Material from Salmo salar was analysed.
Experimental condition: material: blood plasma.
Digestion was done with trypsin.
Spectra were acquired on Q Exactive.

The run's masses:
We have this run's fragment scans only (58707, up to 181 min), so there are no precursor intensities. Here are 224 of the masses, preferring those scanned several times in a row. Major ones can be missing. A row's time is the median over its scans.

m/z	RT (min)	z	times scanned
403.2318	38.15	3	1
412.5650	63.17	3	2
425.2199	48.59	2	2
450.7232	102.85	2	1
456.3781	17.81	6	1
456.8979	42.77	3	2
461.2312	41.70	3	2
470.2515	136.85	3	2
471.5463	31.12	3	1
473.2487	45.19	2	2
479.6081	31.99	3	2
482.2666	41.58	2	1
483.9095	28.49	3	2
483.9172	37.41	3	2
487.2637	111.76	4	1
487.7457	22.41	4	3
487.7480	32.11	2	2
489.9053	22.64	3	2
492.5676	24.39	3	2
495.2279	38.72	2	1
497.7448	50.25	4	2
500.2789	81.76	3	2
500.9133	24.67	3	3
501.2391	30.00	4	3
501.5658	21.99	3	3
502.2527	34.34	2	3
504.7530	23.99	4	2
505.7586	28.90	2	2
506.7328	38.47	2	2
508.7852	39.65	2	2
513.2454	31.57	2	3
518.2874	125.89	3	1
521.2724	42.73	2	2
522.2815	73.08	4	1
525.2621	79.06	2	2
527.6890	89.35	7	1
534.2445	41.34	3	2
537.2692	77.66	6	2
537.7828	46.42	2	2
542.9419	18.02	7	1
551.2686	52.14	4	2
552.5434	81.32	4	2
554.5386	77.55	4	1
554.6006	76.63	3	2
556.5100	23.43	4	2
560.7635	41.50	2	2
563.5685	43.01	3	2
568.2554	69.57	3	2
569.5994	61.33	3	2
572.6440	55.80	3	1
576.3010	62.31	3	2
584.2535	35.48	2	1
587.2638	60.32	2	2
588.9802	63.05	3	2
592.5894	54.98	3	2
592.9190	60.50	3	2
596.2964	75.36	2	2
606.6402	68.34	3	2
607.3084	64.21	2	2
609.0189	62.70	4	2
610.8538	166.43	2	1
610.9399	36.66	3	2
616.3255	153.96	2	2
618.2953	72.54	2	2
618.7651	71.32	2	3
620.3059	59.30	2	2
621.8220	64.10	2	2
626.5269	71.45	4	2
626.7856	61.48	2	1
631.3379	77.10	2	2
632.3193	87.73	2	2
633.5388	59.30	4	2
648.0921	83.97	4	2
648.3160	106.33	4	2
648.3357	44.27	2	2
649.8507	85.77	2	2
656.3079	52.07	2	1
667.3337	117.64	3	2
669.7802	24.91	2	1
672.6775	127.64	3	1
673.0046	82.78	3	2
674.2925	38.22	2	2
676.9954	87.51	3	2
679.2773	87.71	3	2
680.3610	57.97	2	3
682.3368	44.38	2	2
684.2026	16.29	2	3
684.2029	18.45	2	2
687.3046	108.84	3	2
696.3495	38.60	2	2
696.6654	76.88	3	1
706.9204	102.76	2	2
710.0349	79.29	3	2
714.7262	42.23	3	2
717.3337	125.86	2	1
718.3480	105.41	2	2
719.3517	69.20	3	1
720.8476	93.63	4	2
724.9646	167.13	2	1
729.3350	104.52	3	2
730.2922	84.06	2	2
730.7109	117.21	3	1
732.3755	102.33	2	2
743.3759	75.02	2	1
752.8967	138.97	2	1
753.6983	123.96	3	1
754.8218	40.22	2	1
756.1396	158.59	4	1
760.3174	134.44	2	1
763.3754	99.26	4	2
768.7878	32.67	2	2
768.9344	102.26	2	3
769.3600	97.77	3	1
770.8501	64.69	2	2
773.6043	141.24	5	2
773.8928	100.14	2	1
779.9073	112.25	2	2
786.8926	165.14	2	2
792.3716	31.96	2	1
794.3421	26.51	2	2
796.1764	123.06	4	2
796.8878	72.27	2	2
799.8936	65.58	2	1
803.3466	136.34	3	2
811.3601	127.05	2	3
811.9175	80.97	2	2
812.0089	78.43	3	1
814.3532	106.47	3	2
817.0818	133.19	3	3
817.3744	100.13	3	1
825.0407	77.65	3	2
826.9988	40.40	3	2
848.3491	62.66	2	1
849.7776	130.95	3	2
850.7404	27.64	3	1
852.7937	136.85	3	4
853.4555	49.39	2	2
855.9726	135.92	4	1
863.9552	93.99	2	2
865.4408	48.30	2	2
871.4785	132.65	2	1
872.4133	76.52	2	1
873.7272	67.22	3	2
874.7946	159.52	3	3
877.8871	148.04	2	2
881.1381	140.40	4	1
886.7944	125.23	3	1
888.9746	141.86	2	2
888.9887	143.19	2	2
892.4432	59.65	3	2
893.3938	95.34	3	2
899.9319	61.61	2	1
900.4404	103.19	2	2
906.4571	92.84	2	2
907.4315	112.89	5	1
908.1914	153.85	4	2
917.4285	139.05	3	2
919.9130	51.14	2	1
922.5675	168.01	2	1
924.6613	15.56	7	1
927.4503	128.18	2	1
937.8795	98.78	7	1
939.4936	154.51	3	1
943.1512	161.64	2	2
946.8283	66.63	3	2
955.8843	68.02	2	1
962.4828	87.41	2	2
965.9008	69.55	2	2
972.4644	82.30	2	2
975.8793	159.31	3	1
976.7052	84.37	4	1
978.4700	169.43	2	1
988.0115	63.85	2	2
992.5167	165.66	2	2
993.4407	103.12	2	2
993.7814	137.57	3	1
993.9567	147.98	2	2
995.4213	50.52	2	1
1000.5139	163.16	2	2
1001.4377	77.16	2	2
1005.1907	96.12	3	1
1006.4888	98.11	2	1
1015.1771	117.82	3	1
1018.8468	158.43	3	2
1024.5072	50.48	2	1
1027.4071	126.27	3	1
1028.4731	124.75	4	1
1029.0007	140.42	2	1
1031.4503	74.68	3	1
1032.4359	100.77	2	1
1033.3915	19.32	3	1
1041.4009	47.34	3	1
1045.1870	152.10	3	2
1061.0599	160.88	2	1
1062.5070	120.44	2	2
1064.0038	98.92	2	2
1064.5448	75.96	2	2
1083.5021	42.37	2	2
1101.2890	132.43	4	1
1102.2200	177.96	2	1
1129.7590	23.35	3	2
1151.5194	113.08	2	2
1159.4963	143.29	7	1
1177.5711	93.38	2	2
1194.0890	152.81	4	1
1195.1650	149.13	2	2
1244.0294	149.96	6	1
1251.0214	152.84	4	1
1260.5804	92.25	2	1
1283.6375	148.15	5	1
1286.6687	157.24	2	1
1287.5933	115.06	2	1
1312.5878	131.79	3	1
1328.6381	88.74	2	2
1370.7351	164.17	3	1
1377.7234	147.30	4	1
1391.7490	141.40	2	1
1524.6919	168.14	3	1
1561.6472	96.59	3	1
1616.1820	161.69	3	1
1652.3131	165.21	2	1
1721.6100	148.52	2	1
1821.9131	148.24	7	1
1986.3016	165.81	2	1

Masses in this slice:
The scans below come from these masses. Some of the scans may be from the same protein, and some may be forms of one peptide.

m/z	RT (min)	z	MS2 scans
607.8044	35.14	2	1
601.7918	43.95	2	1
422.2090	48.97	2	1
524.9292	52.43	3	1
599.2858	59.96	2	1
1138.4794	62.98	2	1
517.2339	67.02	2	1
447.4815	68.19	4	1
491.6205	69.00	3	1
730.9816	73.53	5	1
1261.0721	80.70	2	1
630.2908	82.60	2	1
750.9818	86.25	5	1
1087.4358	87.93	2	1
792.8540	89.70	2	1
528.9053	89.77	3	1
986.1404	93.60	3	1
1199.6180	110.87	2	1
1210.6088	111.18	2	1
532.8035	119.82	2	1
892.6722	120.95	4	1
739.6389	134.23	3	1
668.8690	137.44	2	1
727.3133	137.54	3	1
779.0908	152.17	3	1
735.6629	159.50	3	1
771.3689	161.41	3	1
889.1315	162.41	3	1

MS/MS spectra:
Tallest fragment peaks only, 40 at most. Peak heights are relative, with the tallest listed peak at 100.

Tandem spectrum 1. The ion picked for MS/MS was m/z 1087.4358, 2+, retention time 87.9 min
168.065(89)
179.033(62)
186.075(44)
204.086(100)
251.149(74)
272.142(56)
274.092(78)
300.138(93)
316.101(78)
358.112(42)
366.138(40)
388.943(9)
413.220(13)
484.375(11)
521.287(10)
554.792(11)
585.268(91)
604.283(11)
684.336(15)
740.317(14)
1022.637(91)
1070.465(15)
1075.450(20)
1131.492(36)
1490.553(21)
Match: [+26.0157]-LC[+57.0215]LGDVC[+57.0215]TC[+57.0215]AEESC[+57.0215]SMQK
Certainty: weak
From: Complement C3 (LOC106595495, A0A1S3QRL5), if the peptide is right
Labelled peaks:
a2 272.142
b2 300.138
b3 413.220
b5 585.268
b6 684.336
y12 1490.553

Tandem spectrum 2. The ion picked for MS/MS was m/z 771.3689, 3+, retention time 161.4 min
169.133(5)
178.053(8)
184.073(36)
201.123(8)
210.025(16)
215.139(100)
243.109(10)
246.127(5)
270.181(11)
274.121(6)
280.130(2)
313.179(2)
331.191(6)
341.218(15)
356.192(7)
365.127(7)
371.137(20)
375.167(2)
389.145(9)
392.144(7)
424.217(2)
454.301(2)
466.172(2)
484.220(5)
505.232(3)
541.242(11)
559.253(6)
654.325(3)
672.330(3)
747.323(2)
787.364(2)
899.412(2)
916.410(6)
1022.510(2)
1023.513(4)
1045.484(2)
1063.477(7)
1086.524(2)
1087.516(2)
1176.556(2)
Match: EVC[+57.0215]LGIDEFINQITTFGC[+57.0215]PV
Certainty: very strong
From: Complement C3 (LOC106595495, A0A1S3QRL5)
Labelled peaks:
a2 201.123
y2 215.139
internal NQ 243.109
internal C[+57.0215]L-CO 246.127
internal C[+57.0215]L 274.121
internal INQ 356.192
internal FGC[+57.0215] 365.127
b3-H2O 371.137
y3 375.167
b3 389.145
internal DEF 392.144
internal TFGC[+57.0215] 466.172
b4-H2O 484.220
internal IDEF 505.232
b5-H2O 541.242
b5 559.253
b6-H2O 654.325
b6 672.330
b7 787.364
b8 916.410
y9 1022.510
b9-H2O 1045.484
b9 1063.477
b10 1176.556

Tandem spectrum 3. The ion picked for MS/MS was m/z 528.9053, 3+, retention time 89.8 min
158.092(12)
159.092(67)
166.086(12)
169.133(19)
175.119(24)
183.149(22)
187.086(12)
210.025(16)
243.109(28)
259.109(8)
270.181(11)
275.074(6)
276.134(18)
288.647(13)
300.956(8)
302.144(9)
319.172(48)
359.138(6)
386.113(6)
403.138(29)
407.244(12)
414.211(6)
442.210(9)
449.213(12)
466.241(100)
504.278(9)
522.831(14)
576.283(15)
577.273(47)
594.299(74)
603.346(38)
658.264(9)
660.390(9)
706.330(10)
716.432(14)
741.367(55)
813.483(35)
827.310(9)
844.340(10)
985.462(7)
Match: NQC[+57.0215]PTGWFQFGSR
Certainty: very strong
From: Serum lectin isoform 1 precursor isoform X1 (ssl-2, A0ABM3E246)
Labelled peaks:
y1-NH3 158.092
imm. W 159.092
y1 175.119
b2 243.109
internal FQ 276.134
y5-H2O++ 288.647
y3-NH3 302.144
y3 319.172
internal C[+57.0215]PT 359.138
b3-NH3 386.113
b3 403.138
internal PTGW 442.210
y4-NH3 449.213
y4 466.241
y5-H2O 576.283
y5-NH3 577.273
y5 594.299
b6 658.264
y6 741.367
b7-NH3 827.310
b7 844.340

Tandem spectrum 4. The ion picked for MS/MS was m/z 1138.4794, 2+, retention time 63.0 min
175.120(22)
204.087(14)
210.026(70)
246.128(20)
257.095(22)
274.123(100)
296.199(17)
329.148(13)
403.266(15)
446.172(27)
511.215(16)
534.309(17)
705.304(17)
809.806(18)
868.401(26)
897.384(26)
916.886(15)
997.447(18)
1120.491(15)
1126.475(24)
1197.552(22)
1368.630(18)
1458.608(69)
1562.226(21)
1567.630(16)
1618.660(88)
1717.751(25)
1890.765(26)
Match: LC[+57.0215]LGDVC[+57.0215]TC[+57.0215]AEESC[+57.0215]SMQKK
Certainty: very strong
From: Complement C3 (LOC106595495, A0A1S3QRL5)
Labelled peaks:
a2 246.128
b2 274.123
y3 403.266
internal C[+57.0215]LGD 446.172
y4 534.309
y13++ 809.806
y7 868.401
y15++ 916.886
y8 997.447
y9 1126.475
y12 1458.608
y13 1618.660

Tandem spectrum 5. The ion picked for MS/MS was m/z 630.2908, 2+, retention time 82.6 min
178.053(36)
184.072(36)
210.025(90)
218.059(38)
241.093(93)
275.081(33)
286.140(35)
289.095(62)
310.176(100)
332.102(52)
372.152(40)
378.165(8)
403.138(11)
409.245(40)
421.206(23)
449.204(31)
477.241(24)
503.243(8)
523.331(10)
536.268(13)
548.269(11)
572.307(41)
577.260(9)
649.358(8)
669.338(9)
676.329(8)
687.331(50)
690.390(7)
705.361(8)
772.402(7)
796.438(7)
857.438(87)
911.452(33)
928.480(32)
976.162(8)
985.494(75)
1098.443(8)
Match: [+43.0058]-AC[+57.0215]GAGLDYVYK
Certainty: strong
From: Complement C3 (LOC106595495, A0A1S3QRL5)
Labelled peaks:
internal C[+57.0215]G 218.059
b2 275.081
internal GLD 286.140
internal C[+57.0215]GA 289.095
y2 310.176
b3 332.102
internal DYV 378.165
b4 403.138
y3 409.245
internal GLDY 449.204
y4 572.307
y5 687.331
y7 857.438
y8-NH3 911.452
y8 928.480
y9 985.494

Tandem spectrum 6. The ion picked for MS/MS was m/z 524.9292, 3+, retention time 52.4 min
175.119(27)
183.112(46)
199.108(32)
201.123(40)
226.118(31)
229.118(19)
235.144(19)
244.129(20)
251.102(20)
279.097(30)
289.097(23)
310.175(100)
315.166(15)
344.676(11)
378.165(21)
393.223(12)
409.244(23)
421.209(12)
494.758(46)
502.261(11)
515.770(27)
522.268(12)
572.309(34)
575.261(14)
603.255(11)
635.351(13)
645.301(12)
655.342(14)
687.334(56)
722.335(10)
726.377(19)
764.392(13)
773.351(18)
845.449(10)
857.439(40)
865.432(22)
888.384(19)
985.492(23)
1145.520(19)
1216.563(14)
Against scan 5, the neutral mass is about 313.20 Da heavier. Recurring here: that scan's y2, y3, y4, y5, y7 and y9. Moved by the same mass: scan 5's b3 to 645.301 (b6 here).
Match: IDKAC[+57.0215]GAGLDYVYK
Certainty: very strong
From: Complement C3 (LOC106595495, A0A1S3QRL5)
Labelled peaks:
a2 201.123
b2 229.118
internal DK 244.129
internal DY-CO 251.102
internal DY 279.097
internal AC[+57.0215]G 289.097
y2 310.175
internal DKA 315.166
internal DYV 378.165
y3 409.244
y4 572.309
b6 645.301
y5 687.334
y7 857.439
y9 985.492
y10 1145.520
y11 1216.563

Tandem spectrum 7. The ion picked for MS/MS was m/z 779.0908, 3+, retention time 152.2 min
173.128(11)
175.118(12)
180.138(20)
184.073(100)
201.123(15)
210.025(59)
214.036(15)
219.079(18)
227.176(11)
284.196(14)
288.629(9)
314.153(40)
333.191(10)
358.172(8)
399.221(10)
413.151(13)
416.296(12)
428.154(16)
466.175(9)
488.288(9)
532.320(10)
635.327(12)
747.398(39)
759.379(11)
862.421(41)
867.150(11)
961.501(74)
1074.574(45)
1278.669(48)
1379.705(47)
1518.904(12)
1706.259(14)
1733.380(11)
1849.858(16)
Match: MSILDIGLLTGFIVDTDDLKR
Certainty: strong
From: Complement C3 (LOC106595495, A0A1S3QRL5)
Labelled peaks:
internal SI-CO 173.128
y1 175.118
internal SI 201.123
b2 219.079
internal IL 227.176
internal IGL 284.196
b3-H2O 314.153
internal LDIG 399.221
y3 416.296
y6 747.398
y7 862.421
y8 961.501
y9 1074.574
y11 1278.669
y12 1379.705

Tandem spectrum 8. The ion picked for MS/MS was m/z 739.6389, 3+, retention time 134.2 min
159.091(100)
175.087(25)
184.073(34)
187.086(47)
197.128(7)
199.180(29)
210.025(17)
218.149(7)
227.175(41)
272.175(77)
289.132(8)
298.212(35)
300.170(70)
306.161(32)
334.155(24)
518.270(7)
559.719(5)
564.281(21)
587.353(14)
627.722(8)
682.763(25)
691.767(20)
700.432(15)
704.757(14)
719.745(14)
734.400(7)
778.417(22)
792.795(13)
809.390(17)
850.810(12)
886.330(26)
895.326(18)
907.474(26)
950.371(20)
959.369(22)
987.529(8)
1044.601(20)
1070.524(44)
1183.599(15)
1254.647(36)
Match: LWFWSDGSEFDYQNWAK + a calcium ion in place of two protons (+37.947 Da) (site open)
Certainty: weak
From: Serum lectin isoform 1 precursor isoform X1 (ssl-2, A0ABM3E246), if the peptide is right
Labelled peaks:
imm. W 159.091
y2 218.149
a2 272.175
b2 300.170
y4 518.270
y11-H2O++ 682.763
y11++ 691.767
y13++ 792.795
y6 809.390
y15-H2O++ 950.371
y15++ 959.369

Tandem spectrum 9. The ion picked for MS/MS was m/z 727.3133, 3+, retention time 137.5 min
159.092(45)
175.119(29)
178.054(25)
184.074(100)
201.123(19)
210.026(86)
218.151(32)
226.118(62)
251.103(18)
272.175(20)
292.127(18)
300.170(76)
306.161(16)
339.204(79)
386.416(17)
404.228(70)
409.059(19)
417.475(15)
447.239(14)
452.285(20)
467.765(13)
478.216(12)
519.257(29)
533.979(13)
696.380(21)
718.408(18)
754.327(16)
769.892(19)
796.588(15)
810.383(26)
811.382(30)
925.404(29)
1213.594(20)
Match: LWFWSDGSEFDYQN[+0.9840]WAK
Certainty: strong
From: Serum lectin isoform 1 precursor isoform X1 (ssl-2, A0ABM3E246)
Labelled peaks:
imm. W 159.092
y2-NH3 201.123
y2 218.151
a2 272.175
b2 300.170
y3 404.228
b3 447.239
y4 519.257
y6 810.383
y7 925.404

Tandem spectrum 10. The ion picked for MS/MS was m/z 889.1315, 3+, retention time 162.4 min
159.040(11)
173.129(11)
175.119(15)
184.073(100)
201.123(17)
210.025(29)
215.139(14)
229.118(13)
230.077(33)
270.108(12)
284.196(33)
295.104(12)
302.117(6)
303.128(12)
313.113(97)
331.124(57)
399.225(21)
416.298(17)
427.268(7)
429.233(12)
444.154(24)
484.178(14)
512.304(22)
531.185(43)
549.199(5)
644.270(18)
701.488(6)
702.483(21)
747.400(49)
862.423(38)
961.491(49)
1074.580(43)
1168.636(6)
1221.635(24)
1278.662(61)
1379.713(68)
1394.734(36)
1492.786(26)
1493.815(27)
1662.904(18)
Compared with scan 7, the neutral mass is about 330.12 Da heavier. The peaks in common include that scan's y1, y3, y6, y7, y8, y9, y11 and y12. Shifted by that mass: that scan's b2 to 549.199 (b5 here).
Match: [+43.0058]-DATMSILDIGLLTGFIVDTDDLKR
Certainty: strong
From: Complement C3 (LOC106595495, A0A1S3QRL5)
Labelled peaks:
b1 159.040
internal SI-CO 173.129
y1 175.119
internal SI 201.123
internal LT 215.139
internal LD 229.118
b2 230.077
internal IGL 284.196
a3 303.128
b3-H2O 313.113
b3 331.124
internal LDIG 399.225
y3 416.298
internal SILD 429.233
b4-H2O 444.154
b5-H2O 531.185
b5 549.199
b6-H2O 644.270
y6 747.400
y7 862.423
y8 961.491
y9 1074.580
y10 1221.635
y11 1278.662
y12 1379.713
y13 1492.786
y15 1662.904

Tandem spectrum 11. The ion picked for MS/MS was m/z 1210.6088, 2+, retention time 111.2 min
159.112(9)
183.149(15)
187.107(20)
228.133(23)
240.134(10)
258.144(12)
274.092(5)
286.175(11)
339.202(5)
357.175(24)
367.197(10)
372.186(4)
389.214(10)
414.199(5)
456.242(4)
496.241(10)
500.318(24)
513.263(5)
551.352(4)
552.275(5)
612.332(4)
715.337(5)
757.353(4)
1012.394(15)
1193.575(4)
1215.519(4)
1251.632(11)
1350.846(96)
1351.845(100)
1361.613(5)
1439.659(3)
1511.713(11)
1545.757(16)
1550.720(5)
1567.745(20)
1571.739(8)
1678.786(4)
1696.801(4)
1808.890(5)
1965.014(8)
Match: VQEVGVLQPAAISVYEYYNQK with a sodium ion in place of a proton (+21.982 Da) (unlocalised)
Certainty: strong
From: Complement C3 (LOC106595495, A0A1S3QRL5)
Labelled peaks:
b2 228.133
internal PAA 240.134
y2-NH3 258.144
internal LQP 339.202
b3 357.175
y3-NH3 372.186
y3 389.214
internal QEVG 414.199
b4 456.242
b5-NH3 496.241
b5 513.263
y4 552.275
b6 612.332
y5 715.337
y7-NH3 1012.394
y9 1215.519
y13-NH3 1550.720
y13 1567.745
y15 1808.890

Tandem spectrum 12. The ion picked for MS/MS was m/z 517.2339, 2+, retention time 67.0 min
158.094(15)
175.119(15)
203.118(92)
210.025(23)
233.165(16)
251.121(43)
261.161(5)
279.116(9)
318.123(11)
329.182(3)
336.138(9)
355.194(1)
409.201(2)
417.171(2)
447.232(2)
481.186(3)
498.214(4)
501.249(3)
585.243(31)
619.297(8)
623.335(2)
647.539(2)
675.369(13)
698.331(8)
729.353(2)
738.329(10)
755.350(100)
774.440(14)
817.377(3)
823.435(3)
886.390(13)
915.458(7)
Match: FMGLSYC[+57.0215]R
Certainty: very strong
From: Complement C3 (LOC106595495, A0A1S3QRL5)
Labelled peaks:
y1-NH3 158.094
y1 175.119
a2 251.121
b2 279.116
b3-H2O 318.123
b3 336.138
y3-NH3 481.186
y3 498.214
y4 585.243
y5 698.331
y6-NH3 738.329
y6 755.350
y7 886.390

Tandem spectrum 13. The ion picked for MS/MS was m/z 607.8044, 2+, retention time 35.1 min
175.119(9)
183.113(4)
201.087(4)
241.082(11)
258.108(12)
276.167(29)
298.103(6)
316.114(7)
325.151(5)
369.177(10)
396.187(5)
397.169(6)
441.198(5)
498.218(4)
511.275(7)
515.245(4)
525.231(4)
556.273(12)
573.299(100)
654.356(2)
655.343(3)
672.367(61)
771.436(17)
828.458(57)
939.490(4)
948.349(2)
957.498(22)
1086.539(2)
Match: GAEEGVVPAETR
Certainty: very strong
From: Serum lectin isoform 1 precursor isoform X1 (ssl-2, A0ABM3E246)
Labelled peaks:
y1 175.119
internal AE 201.087
b3 258.108
y2 276.167
internal EEG-H2O 298.103
internal EEG 316.114
b6-H2O 525.231
y5-NH3 556.273
y5 573.299
y6-H2O 654.356
y6-NH3 655.343
y6 672.367
y7 771.436
y8 828.458
y9-H2O 939.490
y9 957.498
y10 1086.539

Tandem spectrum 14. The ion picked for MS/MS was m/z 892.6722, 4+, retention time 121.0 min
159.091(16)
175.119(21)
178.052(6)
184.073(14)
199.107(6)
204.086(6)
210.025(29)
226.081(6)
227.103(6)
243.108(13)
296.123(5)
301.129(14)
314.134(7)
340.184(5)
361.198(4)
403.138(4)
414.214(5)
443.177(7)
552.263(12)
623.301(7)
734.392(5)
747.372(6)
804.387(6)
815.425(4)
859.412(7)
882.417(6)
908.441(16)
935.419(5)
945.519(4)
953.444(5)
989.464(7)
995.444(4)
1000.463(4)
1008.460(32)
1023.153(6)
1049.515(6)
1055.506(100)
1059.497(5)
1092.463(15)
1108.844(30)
Match: NQC[+57.0215]PTGWFQFGSRC[+57.0215]FMFVETARSWPLAER isolated at M+2
Certainty: weak
From: Serum lectin isoform 1 precursor isoform X1 (ssl-2, A0ABM3E246), if the peptide is right
Labelled peaks:
imm. W 159.091
y1 175.119
b2-NH3 226.081
b2 243.108
b3 403.138
y16++ 1000.463

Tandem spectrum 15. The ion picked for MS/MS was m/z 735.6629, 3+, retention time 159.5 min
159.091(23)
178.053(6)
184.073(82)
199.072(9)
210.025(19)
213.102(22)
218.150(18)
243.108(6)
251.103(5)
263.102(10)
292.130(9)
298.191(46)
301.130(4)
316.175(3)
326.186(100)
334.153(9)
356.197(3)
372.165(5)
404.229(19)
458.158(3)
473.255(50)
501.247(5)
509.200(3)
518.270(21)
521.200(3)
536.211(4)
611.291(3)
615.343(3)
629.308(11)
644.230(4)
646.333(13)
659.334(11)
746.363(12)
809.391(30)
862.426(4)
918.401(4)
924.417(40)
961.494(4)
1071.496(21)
Match: [+26.0157]-LWFWSDGSEFDYQNWAK
Certainty: strong
From: Serum lectin isoform 1 precursor isoform X1 (ssl-2, A0ABM3E246)
Labelled peaks:
imm. W 159.091
y2 218.150
internal QN 243.108
internal FD 263.102
internal YQ 292.130
a2 298.191
internal NW 301.130
b2 326.186
internal WF 334.153
internal NWA 372.165
y3 404.229
b3 473.255
y4-NH3 501.247
y4 518.270
internal DYQN 521.200
internal FWSD 536.211
y5-NH3 629.308
y5 646.333
b4 659.334
b5 746.363
y6 809.391
b7 918.401
y7 924.417
y8 1071.496

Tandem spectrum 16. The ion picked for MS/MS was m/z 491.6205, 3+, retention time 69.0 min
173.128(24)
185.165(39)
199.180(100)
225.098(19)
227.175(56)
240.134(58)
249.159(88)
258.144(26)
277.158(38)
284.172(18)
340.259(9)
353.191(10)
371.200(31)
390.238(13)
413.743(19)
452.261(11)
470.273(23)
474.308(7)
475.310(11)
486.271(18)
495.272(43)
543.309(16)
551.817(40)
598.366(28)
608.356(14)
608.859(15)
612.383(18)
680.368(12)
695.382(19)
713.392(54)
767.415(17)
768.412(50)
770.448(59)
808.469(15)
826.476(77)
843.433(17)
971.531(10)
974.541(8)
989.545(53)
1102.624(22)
Match: GSLILYLDKVSHK
Certainty: very strong
From: Complement C3 (LOC106595495, A0A1S3QRL5)
Labelled peaks:
internal LI-CO 199.180
internal SH 225.098
internal LI 227.175
b3-H2O 240.134
b3 258.144
y2 284.172
internal LIL 340.259
y3-H2O 353.191
y3 371.200
internal ILY 390.238
y7++ 413.743
y4-H2O 452.261
y4 470.273
y8-H2O++ 486.271
y8++ 495.272
b10-NH3++ 543.309
y9++ 551.817
y5 598.366
y10++ 608.356
y10++ 13C 608.859
y6-H2O 695.382
y6 713.392
y7-H2O 808.469
y7 826.476
y8-H2O 971.531
y8 989.545
y9 1102.624

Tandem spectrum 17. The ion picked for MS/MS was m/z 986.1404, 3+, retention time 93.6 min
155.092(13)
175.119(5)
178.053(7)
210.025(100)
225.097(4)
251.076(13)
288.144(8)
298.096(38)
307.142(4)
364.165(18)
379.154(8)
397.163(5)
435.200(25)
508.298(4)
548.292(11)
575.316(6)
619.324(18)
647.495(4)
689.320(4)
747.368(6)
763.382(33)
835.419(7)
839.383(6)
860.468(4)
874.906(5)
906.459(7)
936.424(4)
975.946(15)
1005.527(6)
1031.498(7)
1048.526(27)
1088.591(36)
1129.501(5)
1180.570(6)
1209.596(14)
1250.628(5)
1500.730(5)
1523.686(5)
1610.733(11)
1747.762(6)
Match: HC[+57.0215]VSLGANLASVHSSADDQFLQAIAGC[+57.0215]K
Certainty: very strong
From: a variant or close relative of Serum lectin isoform 1 precursor isoform X1 (ssl-2, A0ABM3E246)
Labelled peaks:
b2 298.096
y2 307.142
y3 364.165
b3-H2O 379.154
b3 397.163
y4 435.200
y5 548.292
y6 619.324
y7 747.368
b8 839.383
y8 860.468
y23++ 1180.570
b12 1209.596
y11 1250.628
y14 1523.686
y15 1610.733

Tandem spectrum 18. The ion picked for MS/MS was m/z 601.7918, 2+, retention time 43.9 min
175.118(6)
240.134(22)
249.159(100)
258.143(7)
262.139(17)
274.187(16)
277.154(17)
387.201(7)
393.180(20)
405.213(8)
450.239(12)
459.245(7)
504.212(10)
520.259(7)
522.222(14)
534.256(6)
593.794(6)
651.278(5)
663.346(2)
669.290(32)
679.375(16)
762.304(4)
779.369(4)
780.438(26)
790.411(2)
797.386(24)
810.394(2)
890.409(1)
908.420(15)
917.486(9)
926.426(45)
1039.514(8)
Match: YIEKFEMDK
Certainty: very strong
From: Complement C3 (LOC106595495, A0A1S3QRL5)
Labelled peaks:
internal EK-H2O 240.134
a2 249.159
internal EK 258.143
y2 262.139
b2 277.154
internal EKF-H2O 387.201
y3 393.180
internal EKF 405.213
y4-H2O 504.212
y8++ 520.259
y4 522.222
internal EKFE 534.256
y5-H2O 651.278
b5-H2O 663.346
y5 669.290
y6-H2O 779.369
y6 797.386
y7-H2O 908.420
y7 926.426
y8 1039.514

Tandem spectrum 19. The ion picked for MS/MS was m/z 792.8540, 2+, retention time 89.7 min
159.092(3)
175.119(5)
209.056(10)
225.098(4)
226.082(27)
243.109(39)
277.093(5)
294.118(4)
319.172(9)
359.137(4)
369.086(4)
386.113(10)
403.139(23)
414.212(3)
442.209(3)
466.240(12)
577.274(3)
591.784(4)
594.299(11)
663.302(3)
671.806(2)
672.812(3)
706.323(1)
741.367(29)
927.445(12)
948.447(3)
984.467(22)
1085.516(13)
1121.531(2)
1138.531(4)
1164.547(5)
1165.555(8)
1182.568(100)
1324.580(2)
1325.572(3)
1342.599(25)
The same neutral mass as scan 3, at another charge and at about the same time. The peaks in common include that scan's b2, b3, y1, y3, y4, y5 and y6.
Match: NQC[+57.0215]PTGWFQFGSR
Certainty: very strong
From: Serum lectin isoform 1 precursor isoform X1 (ssl-2, A0ABM3E246)
Labelled peaks:
imm. W 159.092
y1 175.119
b2-H2O 225.098
b2-NH3 226.082
b2 243.109
y3 319.172
internal C[+57.0215]PT 359.137
b3-NH3 386.113
b3 403.139
internal PTGW 442.209
y4 466.240
y5-NH3 577.274
y10++ 591.784
y5 594.299
y11++ 671.806
y6 741.367
y7 927.445
y8 984.467
y9 1085.516
y10-H2O 1164.547
y10 1182.568
y11-H2O 1324.580
y11-NH3 1325.572
y11 1342.599

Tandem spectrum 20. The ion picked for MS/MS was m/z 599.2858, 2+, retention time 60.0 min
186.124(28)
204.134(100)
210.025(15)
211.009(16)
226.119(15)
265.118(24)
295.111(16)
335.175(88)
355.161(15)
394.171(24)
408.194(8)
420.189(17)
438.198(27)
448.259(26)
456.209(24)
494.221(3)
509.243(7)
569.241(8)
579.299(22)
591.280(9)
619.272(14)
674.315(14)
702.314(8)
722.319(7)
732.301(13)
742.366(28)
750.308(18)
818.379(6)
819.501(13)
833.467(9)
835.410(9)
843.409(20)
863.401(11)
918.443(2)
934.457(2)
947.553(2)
Match: [-17.0265]-QDKTYMIMGK
Certainty: very strong
From: Complement C3 (LOC106595495, A0A1S3QRL5)
Labelled peaks:
y2-H2O 186.124
y2 204.134
internal TY 265.118
internal YM 295.111
y3 335.175
b3 355.161
internal YMI 408.194
b4-H2O 438.198
y4 448.259
b4 456.209
internal TYMI 509.243
y5 579.299
a5 591.280
b5 619.272
a6 722.319
b6-H2O 732.301
y6 742.366
b6 750.308
y7 843.409
b7 863.401

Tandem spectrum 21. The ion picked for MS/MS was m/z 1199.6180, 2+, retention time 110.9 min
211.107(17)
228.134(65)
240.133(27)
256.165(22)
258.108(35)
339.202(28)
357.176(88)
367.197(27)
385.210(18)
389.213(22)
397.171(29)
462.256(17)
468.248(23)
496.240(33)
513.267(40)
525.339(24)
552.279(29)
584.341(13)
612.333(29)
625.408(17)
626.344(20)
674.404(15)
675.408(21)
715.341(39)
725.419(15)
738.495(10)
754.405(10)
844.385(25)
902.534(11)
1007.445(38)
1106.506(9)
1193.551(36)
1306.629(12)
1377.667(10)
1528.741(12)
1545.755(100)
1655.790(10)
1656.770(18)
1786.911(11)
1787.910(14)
Compared with scan 11, the neutral mass is about 21.98 Da lighter. Recurring here: scan 11's b2, b3, b5, b6, y3, y4 and y5. Shifted by that mass: that scan's y9 to 1193.551, y13 to 1545.755, y15 to 1786.911.
Match: VQEVGVLQPAAISVYEYYNQK
Certainty: very strong
From: Complement C3 (LOC106595495, A0A1S3QRL5)
Labelled peaks:
b2-NH3 211.107
b2 228.134
internal PAA 240.133
internal VGV 256.165
internal QE 258.108
internal LQP 339.202
b3 357.176
internal EVGV 385.210
y3 389.213
b5-NH3 496.240
b5 513.267
y4 552.279
a6 584.341
b6 612.333
y5 715.341
b7 725.419
y6 844.385
y7 1007.445
y8 1106.506
y9 1193.551
y10 1306.629
y11 1377.667
y13-NH3 1528.741
y13 1545.755
y14-H2O 1655.790
y14-NH3 1656.770
y15 1786.911
y15 13C 1787.910

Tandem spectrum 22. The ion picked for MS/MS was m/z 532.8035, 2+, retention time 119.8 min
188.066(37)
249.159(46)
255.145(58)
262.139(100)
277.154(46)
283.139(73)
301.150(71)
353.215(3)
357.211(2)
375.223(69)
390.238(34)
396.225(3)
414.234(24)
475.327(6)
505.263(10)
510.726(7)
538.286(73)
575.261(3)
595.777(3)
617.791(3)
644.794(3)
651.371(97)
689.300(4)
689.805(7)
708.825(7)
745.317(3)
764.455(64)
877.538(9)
Match: [+43.0058]-GSLILYLDK
Certainty: strong
From: Complement C3 (LOC106595495, A0A1S3QRL5)
Labelled peaks:
b2 188.066
internal LY-CO 249.159
y2 262.139
internal LY 277.154
b3-H2O 283.139
b3 301.150
y3-H2O 357.211
y3 375.223
internal ILY 390.238
b4-H2O 396.225
b4 414.234
internal LYLD 505.263
y4 538.286
y5 651.371
y6 764.455
y7 877.538

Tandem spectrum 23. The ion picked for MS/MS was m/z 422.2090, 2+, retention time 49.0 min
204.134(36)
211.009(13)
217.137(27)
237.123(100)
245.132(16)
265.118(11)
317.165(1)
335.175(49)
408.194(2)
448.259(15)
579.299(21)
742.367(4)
Against scan 20, this peptide measures about 354.15 Da lighter. Shared peaks include scan 20's y2, y3, y4, y5 and y6. Moved by the same mass: scan 20's b5 to 265.118 (b2 here).
Match: TYMIMGK
Certainty: very strong
From: Complement C3 (LOC106595495, A0A1S3QRL5)
Labelled peaks:
y2 204.134
internal MI-CO 217.137
a2 237.123
internal MI 245.132
b2 265.118
y3-H2O 317.165
y3 335.175
internal YMI 408.194
y4 448.259
y5 579.299
y6 742.367

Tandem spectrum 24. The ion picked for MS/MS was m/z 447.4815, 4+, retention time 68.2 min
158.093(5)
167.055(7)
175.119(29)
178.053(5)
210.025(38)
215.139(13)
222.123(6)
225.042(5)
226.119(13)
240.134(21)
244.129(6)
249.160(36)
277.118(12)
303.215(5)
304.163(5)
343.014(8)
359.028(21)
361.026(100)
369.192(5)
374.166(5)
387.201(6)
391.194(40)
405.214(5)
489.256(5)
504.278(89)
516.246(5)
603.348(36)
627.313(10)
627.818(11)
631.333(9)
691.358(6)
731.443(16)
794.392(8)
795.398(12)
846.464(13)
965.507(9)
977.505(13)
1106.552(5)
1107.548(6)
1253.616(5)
Against scan 18, this peptide measures about 584.33 Da heavier. Shifted by that mass: that scan's y2 to 846.464 (y7 here), y3 to 977.505 (y8 here), y4 to 1106.552 (y9 here), y5 to 1253.616 (y10 here).
Match: YIEKFEMDKVLSER
Certainty: very strong
From: Complement C3 (LOC106595495, A0A1S3QRL5)
Labelled peaks:
y1-NH3 158.093
y1 175.119
y4-NH3++ 244.129
a2 249.160
internal FE 277.118
y2 304.163
y3-NH3 374.166
internal EKF-H2O 387.201
y3 391.194
internal EKF 405.214
y8++ 489.256
y4 504.278
y5 603.348
y10++ 627.313
y10++ 13C 627.818
y11++ 691.358
y6 731.443
y7 846.464
y8 977.505
y9 1106.552
y9 13C 1107.548
y10 1253.616

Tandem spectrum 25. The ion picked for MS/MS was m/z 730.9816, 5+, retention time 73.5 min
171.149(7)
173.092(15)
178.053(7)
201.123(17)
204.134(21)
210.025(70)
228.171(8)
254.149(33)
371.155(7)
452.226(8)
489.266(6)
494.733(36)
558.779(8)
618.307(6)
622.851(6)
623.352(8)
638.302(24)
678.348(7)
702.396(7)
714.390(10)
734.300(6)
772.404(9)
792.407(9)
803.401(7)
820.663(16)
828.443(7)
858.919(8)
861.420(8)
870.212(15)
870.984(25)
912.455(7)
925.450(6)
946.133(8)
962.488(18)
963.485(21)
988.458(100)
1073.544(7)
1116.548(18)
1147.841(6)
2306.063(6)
Match: ATVVDSKLTTHTDTYTMKIDLVVKPGTDEGVEGK isolated at M+2
Certainty: weak
From: Complement C3 (LOC106595495, A0A1S3QRL5), if the peptide is right
Labelled peaks:
b2 173.092
internal TV 201.123
y2 204.134
internal VK 228.171
b3-H2O 254.149
internal PGTD 371.155
y5 489.266
y10++ 494.733
y11++ 558.779
y6 618.307
y14++ 714.390
y16++ 828.443
b16-H2O++ 858.919
y10 988.458
y11 1116.548

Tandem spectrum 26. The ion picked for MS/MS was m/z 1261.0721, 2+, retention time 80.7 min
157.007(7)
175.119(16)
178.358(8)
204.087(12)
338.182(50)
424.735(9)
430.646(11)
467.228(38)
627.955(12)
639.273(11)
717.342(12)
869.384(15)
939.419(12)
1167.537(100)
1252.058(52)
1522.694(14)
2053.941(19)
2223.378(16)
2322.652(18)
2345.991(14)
Match: GEPNNSGGREPC[+57.0215]IVIN[+0.9840]WGDEYR isolated at M+1
Certainty: moderate
Close rivals: GEPNNSGGREPC[+57.0215]IVINWGDEYR isolated at M+2, very weak
Deamidation and a 13C precursor both add about 1 Da.
From: Serum lectin isoform 1 precursor isoform X1 (ssl-2, A0ABM3E246)
Labelled peaks, assuming the first:
y1 175.119
y2 338.182
y3 467.228
y5 639.273
b9 869.384
y20++ 1167.537
parent-NH3++ 1252.058
y12 1522.694
b21 2345.991

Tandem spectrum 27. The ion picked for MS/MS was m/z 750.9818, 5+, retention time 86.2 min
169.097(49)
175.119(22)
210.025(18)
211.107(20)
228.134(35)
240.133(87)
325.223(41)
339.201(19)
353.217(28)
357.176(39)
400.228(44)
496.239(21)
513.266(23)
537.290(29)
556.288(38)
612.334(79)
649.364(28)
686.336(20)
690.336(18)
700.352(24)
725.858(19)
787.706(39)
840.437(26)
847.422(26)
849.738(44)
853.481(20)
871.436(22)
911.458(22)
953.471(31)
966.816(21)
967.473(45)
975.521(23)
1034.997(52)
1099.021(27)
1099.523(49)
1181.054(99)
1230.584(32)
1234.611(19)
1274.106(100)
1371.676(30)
Compared with scan 21, the neutral mass is about 1352.65 Da heavier. The peaks in common include that scan's b2, b3, b5 and b6.
Match: VQEVGVLQPAAISVYEYYNQKHC[+57.0215]VKFYHPQR
Certainty: very strong
From: Complement C3 (LOC106595495, A0A1S3QRL5)
Labelled peaks:
y1 175.119
b2-NH3 211.107
b2 228.134
internal PAA 240.133
internal LQP 339.201
internal PAAI 353.217
b3 357.176
y3 400.228
b5-NH3 496.239
b5 513.266
y4 537.290
b6 612.334
y10++ 686.336
y5 700.352
y6 847.422
b8 853.481
y13++ 871.436
y23+++ 966.816
y7 975.521
y16++ 1099.021
y16++ 13C 1099.523
y9 1234.611
y10 1371.676

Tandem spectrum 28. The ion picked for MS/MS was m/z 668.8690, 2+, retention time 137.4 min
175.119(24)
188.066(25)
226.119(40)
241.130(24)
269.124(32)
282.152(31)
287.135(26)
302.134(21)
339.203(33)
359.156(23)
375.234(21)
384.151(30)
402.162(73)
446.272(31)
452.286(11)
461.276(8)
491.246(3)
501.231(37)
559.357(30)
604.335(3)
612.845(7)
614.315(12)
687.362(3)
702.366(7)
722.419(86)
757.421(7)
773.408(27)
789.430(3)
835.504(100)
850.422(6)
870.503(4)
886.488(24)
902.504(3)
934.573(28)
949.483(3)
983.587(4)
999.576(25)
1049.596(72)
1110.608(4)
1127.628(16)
Match: unidentified

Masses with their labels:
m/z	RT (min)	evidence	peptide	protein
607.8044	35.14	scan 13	GAEEGVVPAETR	ssl-2
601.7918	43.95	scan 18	YIEKFEMDK	Complement C3 (A0A1S3QRL5)
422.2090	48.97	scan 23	TYMIMGK	Complement C3 (A0A1S3QRL5)
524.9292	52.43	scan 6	IDKAC[+57.0215]GAGLDYVYK	Complement C3 (A0A1S3QRL5)
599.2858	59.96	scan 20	[-17.0265]-QDKTYMIMGK	Complement C3 (A0A1S3QRL5)
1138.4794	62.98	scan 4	LC[+57.0215]LGDVC[+57.0215]TC[+57.0215]AEESC[+57.0215]SMQKK	Complement C3 (A0A1S3QRL5)
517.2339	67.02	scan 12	FMGLSYC[+57.0215]R	Complement C3 (A0A1S3QRL5)
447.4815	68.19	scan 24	YIEKFEMDKVLSER	Complement C3 (A0A1S3QRL5)
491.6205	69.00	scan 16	GSLILYLDKVSHK	Complement C3 (A0A1S3QRL5)
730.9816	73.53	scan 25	ATVVDSKLTTHTDTYTMKIDLVVKPGTDEGVEGK isolated at M+2 (uncertain)	Complement C3 (A0A1S3QRL5), if the peptide is right
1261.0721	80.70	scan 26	GEPNNSGGREPC[+57.0215]IVIN[+0.9840]WGDEYR isolated at M+1 (uncertain)	ssl-2
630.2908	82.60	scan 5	[+43.0058]-AC[+57.0215]GAGLDYVYK	Complement C3 (A0A1S3QRL5)
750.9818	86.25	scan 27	VQEVGVLQPAAISVYEYYNQKHC[+57.0215]VKFYHPQR	Complement C3 (A0A1S3QRL5)
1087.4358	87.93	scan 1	[+26.0157]-LC[+57.0215]LGDVC[+57.0215]TC[+57.0215]AEESC[+57.0215]SMQK (only a guess)	Complement C3 (A0A1S3QRL5), if the peptide is right
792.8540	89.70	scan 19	NQC[+57.0215]PTGWFQFGSR	ssl-2
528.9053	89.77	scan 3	NQC[+57.0215]PTGWFQFGSR	ssl-2
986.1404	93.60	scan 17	HC[+57.0215]VSLGANLASVHSSADDQFLQAIAGC[+57.0215]K	a variant or close relative of ssl-2
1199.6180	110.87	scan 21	VQEVGVLQPAAISVYEYYNQK	Complement C3 (A0A1S3QRL5)
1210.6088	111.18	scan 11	VQEVGVLQPAAISVYEYYNQK + a sodium ion in place of a proton (+21.982 Da) (site open)	Complement C3 (A0A1S3QRL5)
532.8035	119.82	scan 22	[+43.0058]-GSLILYLDK	Complement C3 (A0A1S3QRL5)
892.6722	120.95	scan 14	NQC[+57.0215]PTGWFQFGSRC[+57.0215]FMFVETARSWPLAER isolated at M+2 (uncertain)	ssl-2, if the peptide is right
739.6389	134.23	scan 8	LWFWSDGSEFDYQNWAK + a calcium ion in place of two protons (+37.947 Da) (site open) (only a guess)	ssl-2, if the peptide is right
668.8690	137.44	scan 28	unlabelled	-
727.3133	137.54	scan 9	LWFWSDGSEFDYQN[+0.9840]WAK	ssl-2
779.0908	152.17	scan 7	MSILDIGLLTGFIVDTDDLKR	Complement C3 (A0A1S3QRL5)
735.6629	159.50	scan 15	[+26.0157]-LWFWSDGSEFDYQNWAK	ssl-2
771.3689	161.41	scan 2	EVC[+57.0215]LGIDEFINQITTFGC[+57.0215]PV	Complement C3 (A0A1S3QRL5)
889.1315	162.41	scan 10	[+43.0058]-DATMSILDIGLLTGFIVDTDDLKR	Complement C3 (A0A1S3QRL5)

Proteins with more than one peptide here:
- Scans 2, 4, 5, 6, 7, 10, 11, 12, 16, 18, 20, 21, 22, 23, 24 and 27: 15 peptides of Complement C3 (LOC106595495, A0A1S3QRL5). These scans cover residues 1397-1420, 1428-1454, 1466-1496, 1504-1522, 1530-1543, 1581-1588, 1595-1604 and 1645-1664 of its 1664 residues. Scans 1 and 25 may belong here too.
- Scans 3, 9, 13, 15, 17, 19 and 26: 5 peptides of Serum lectin isoform 1 precursor isoform X1 (ssl-2, A0ABM3E246) or of its close relatives. Scans 8 and 14 may belong here too.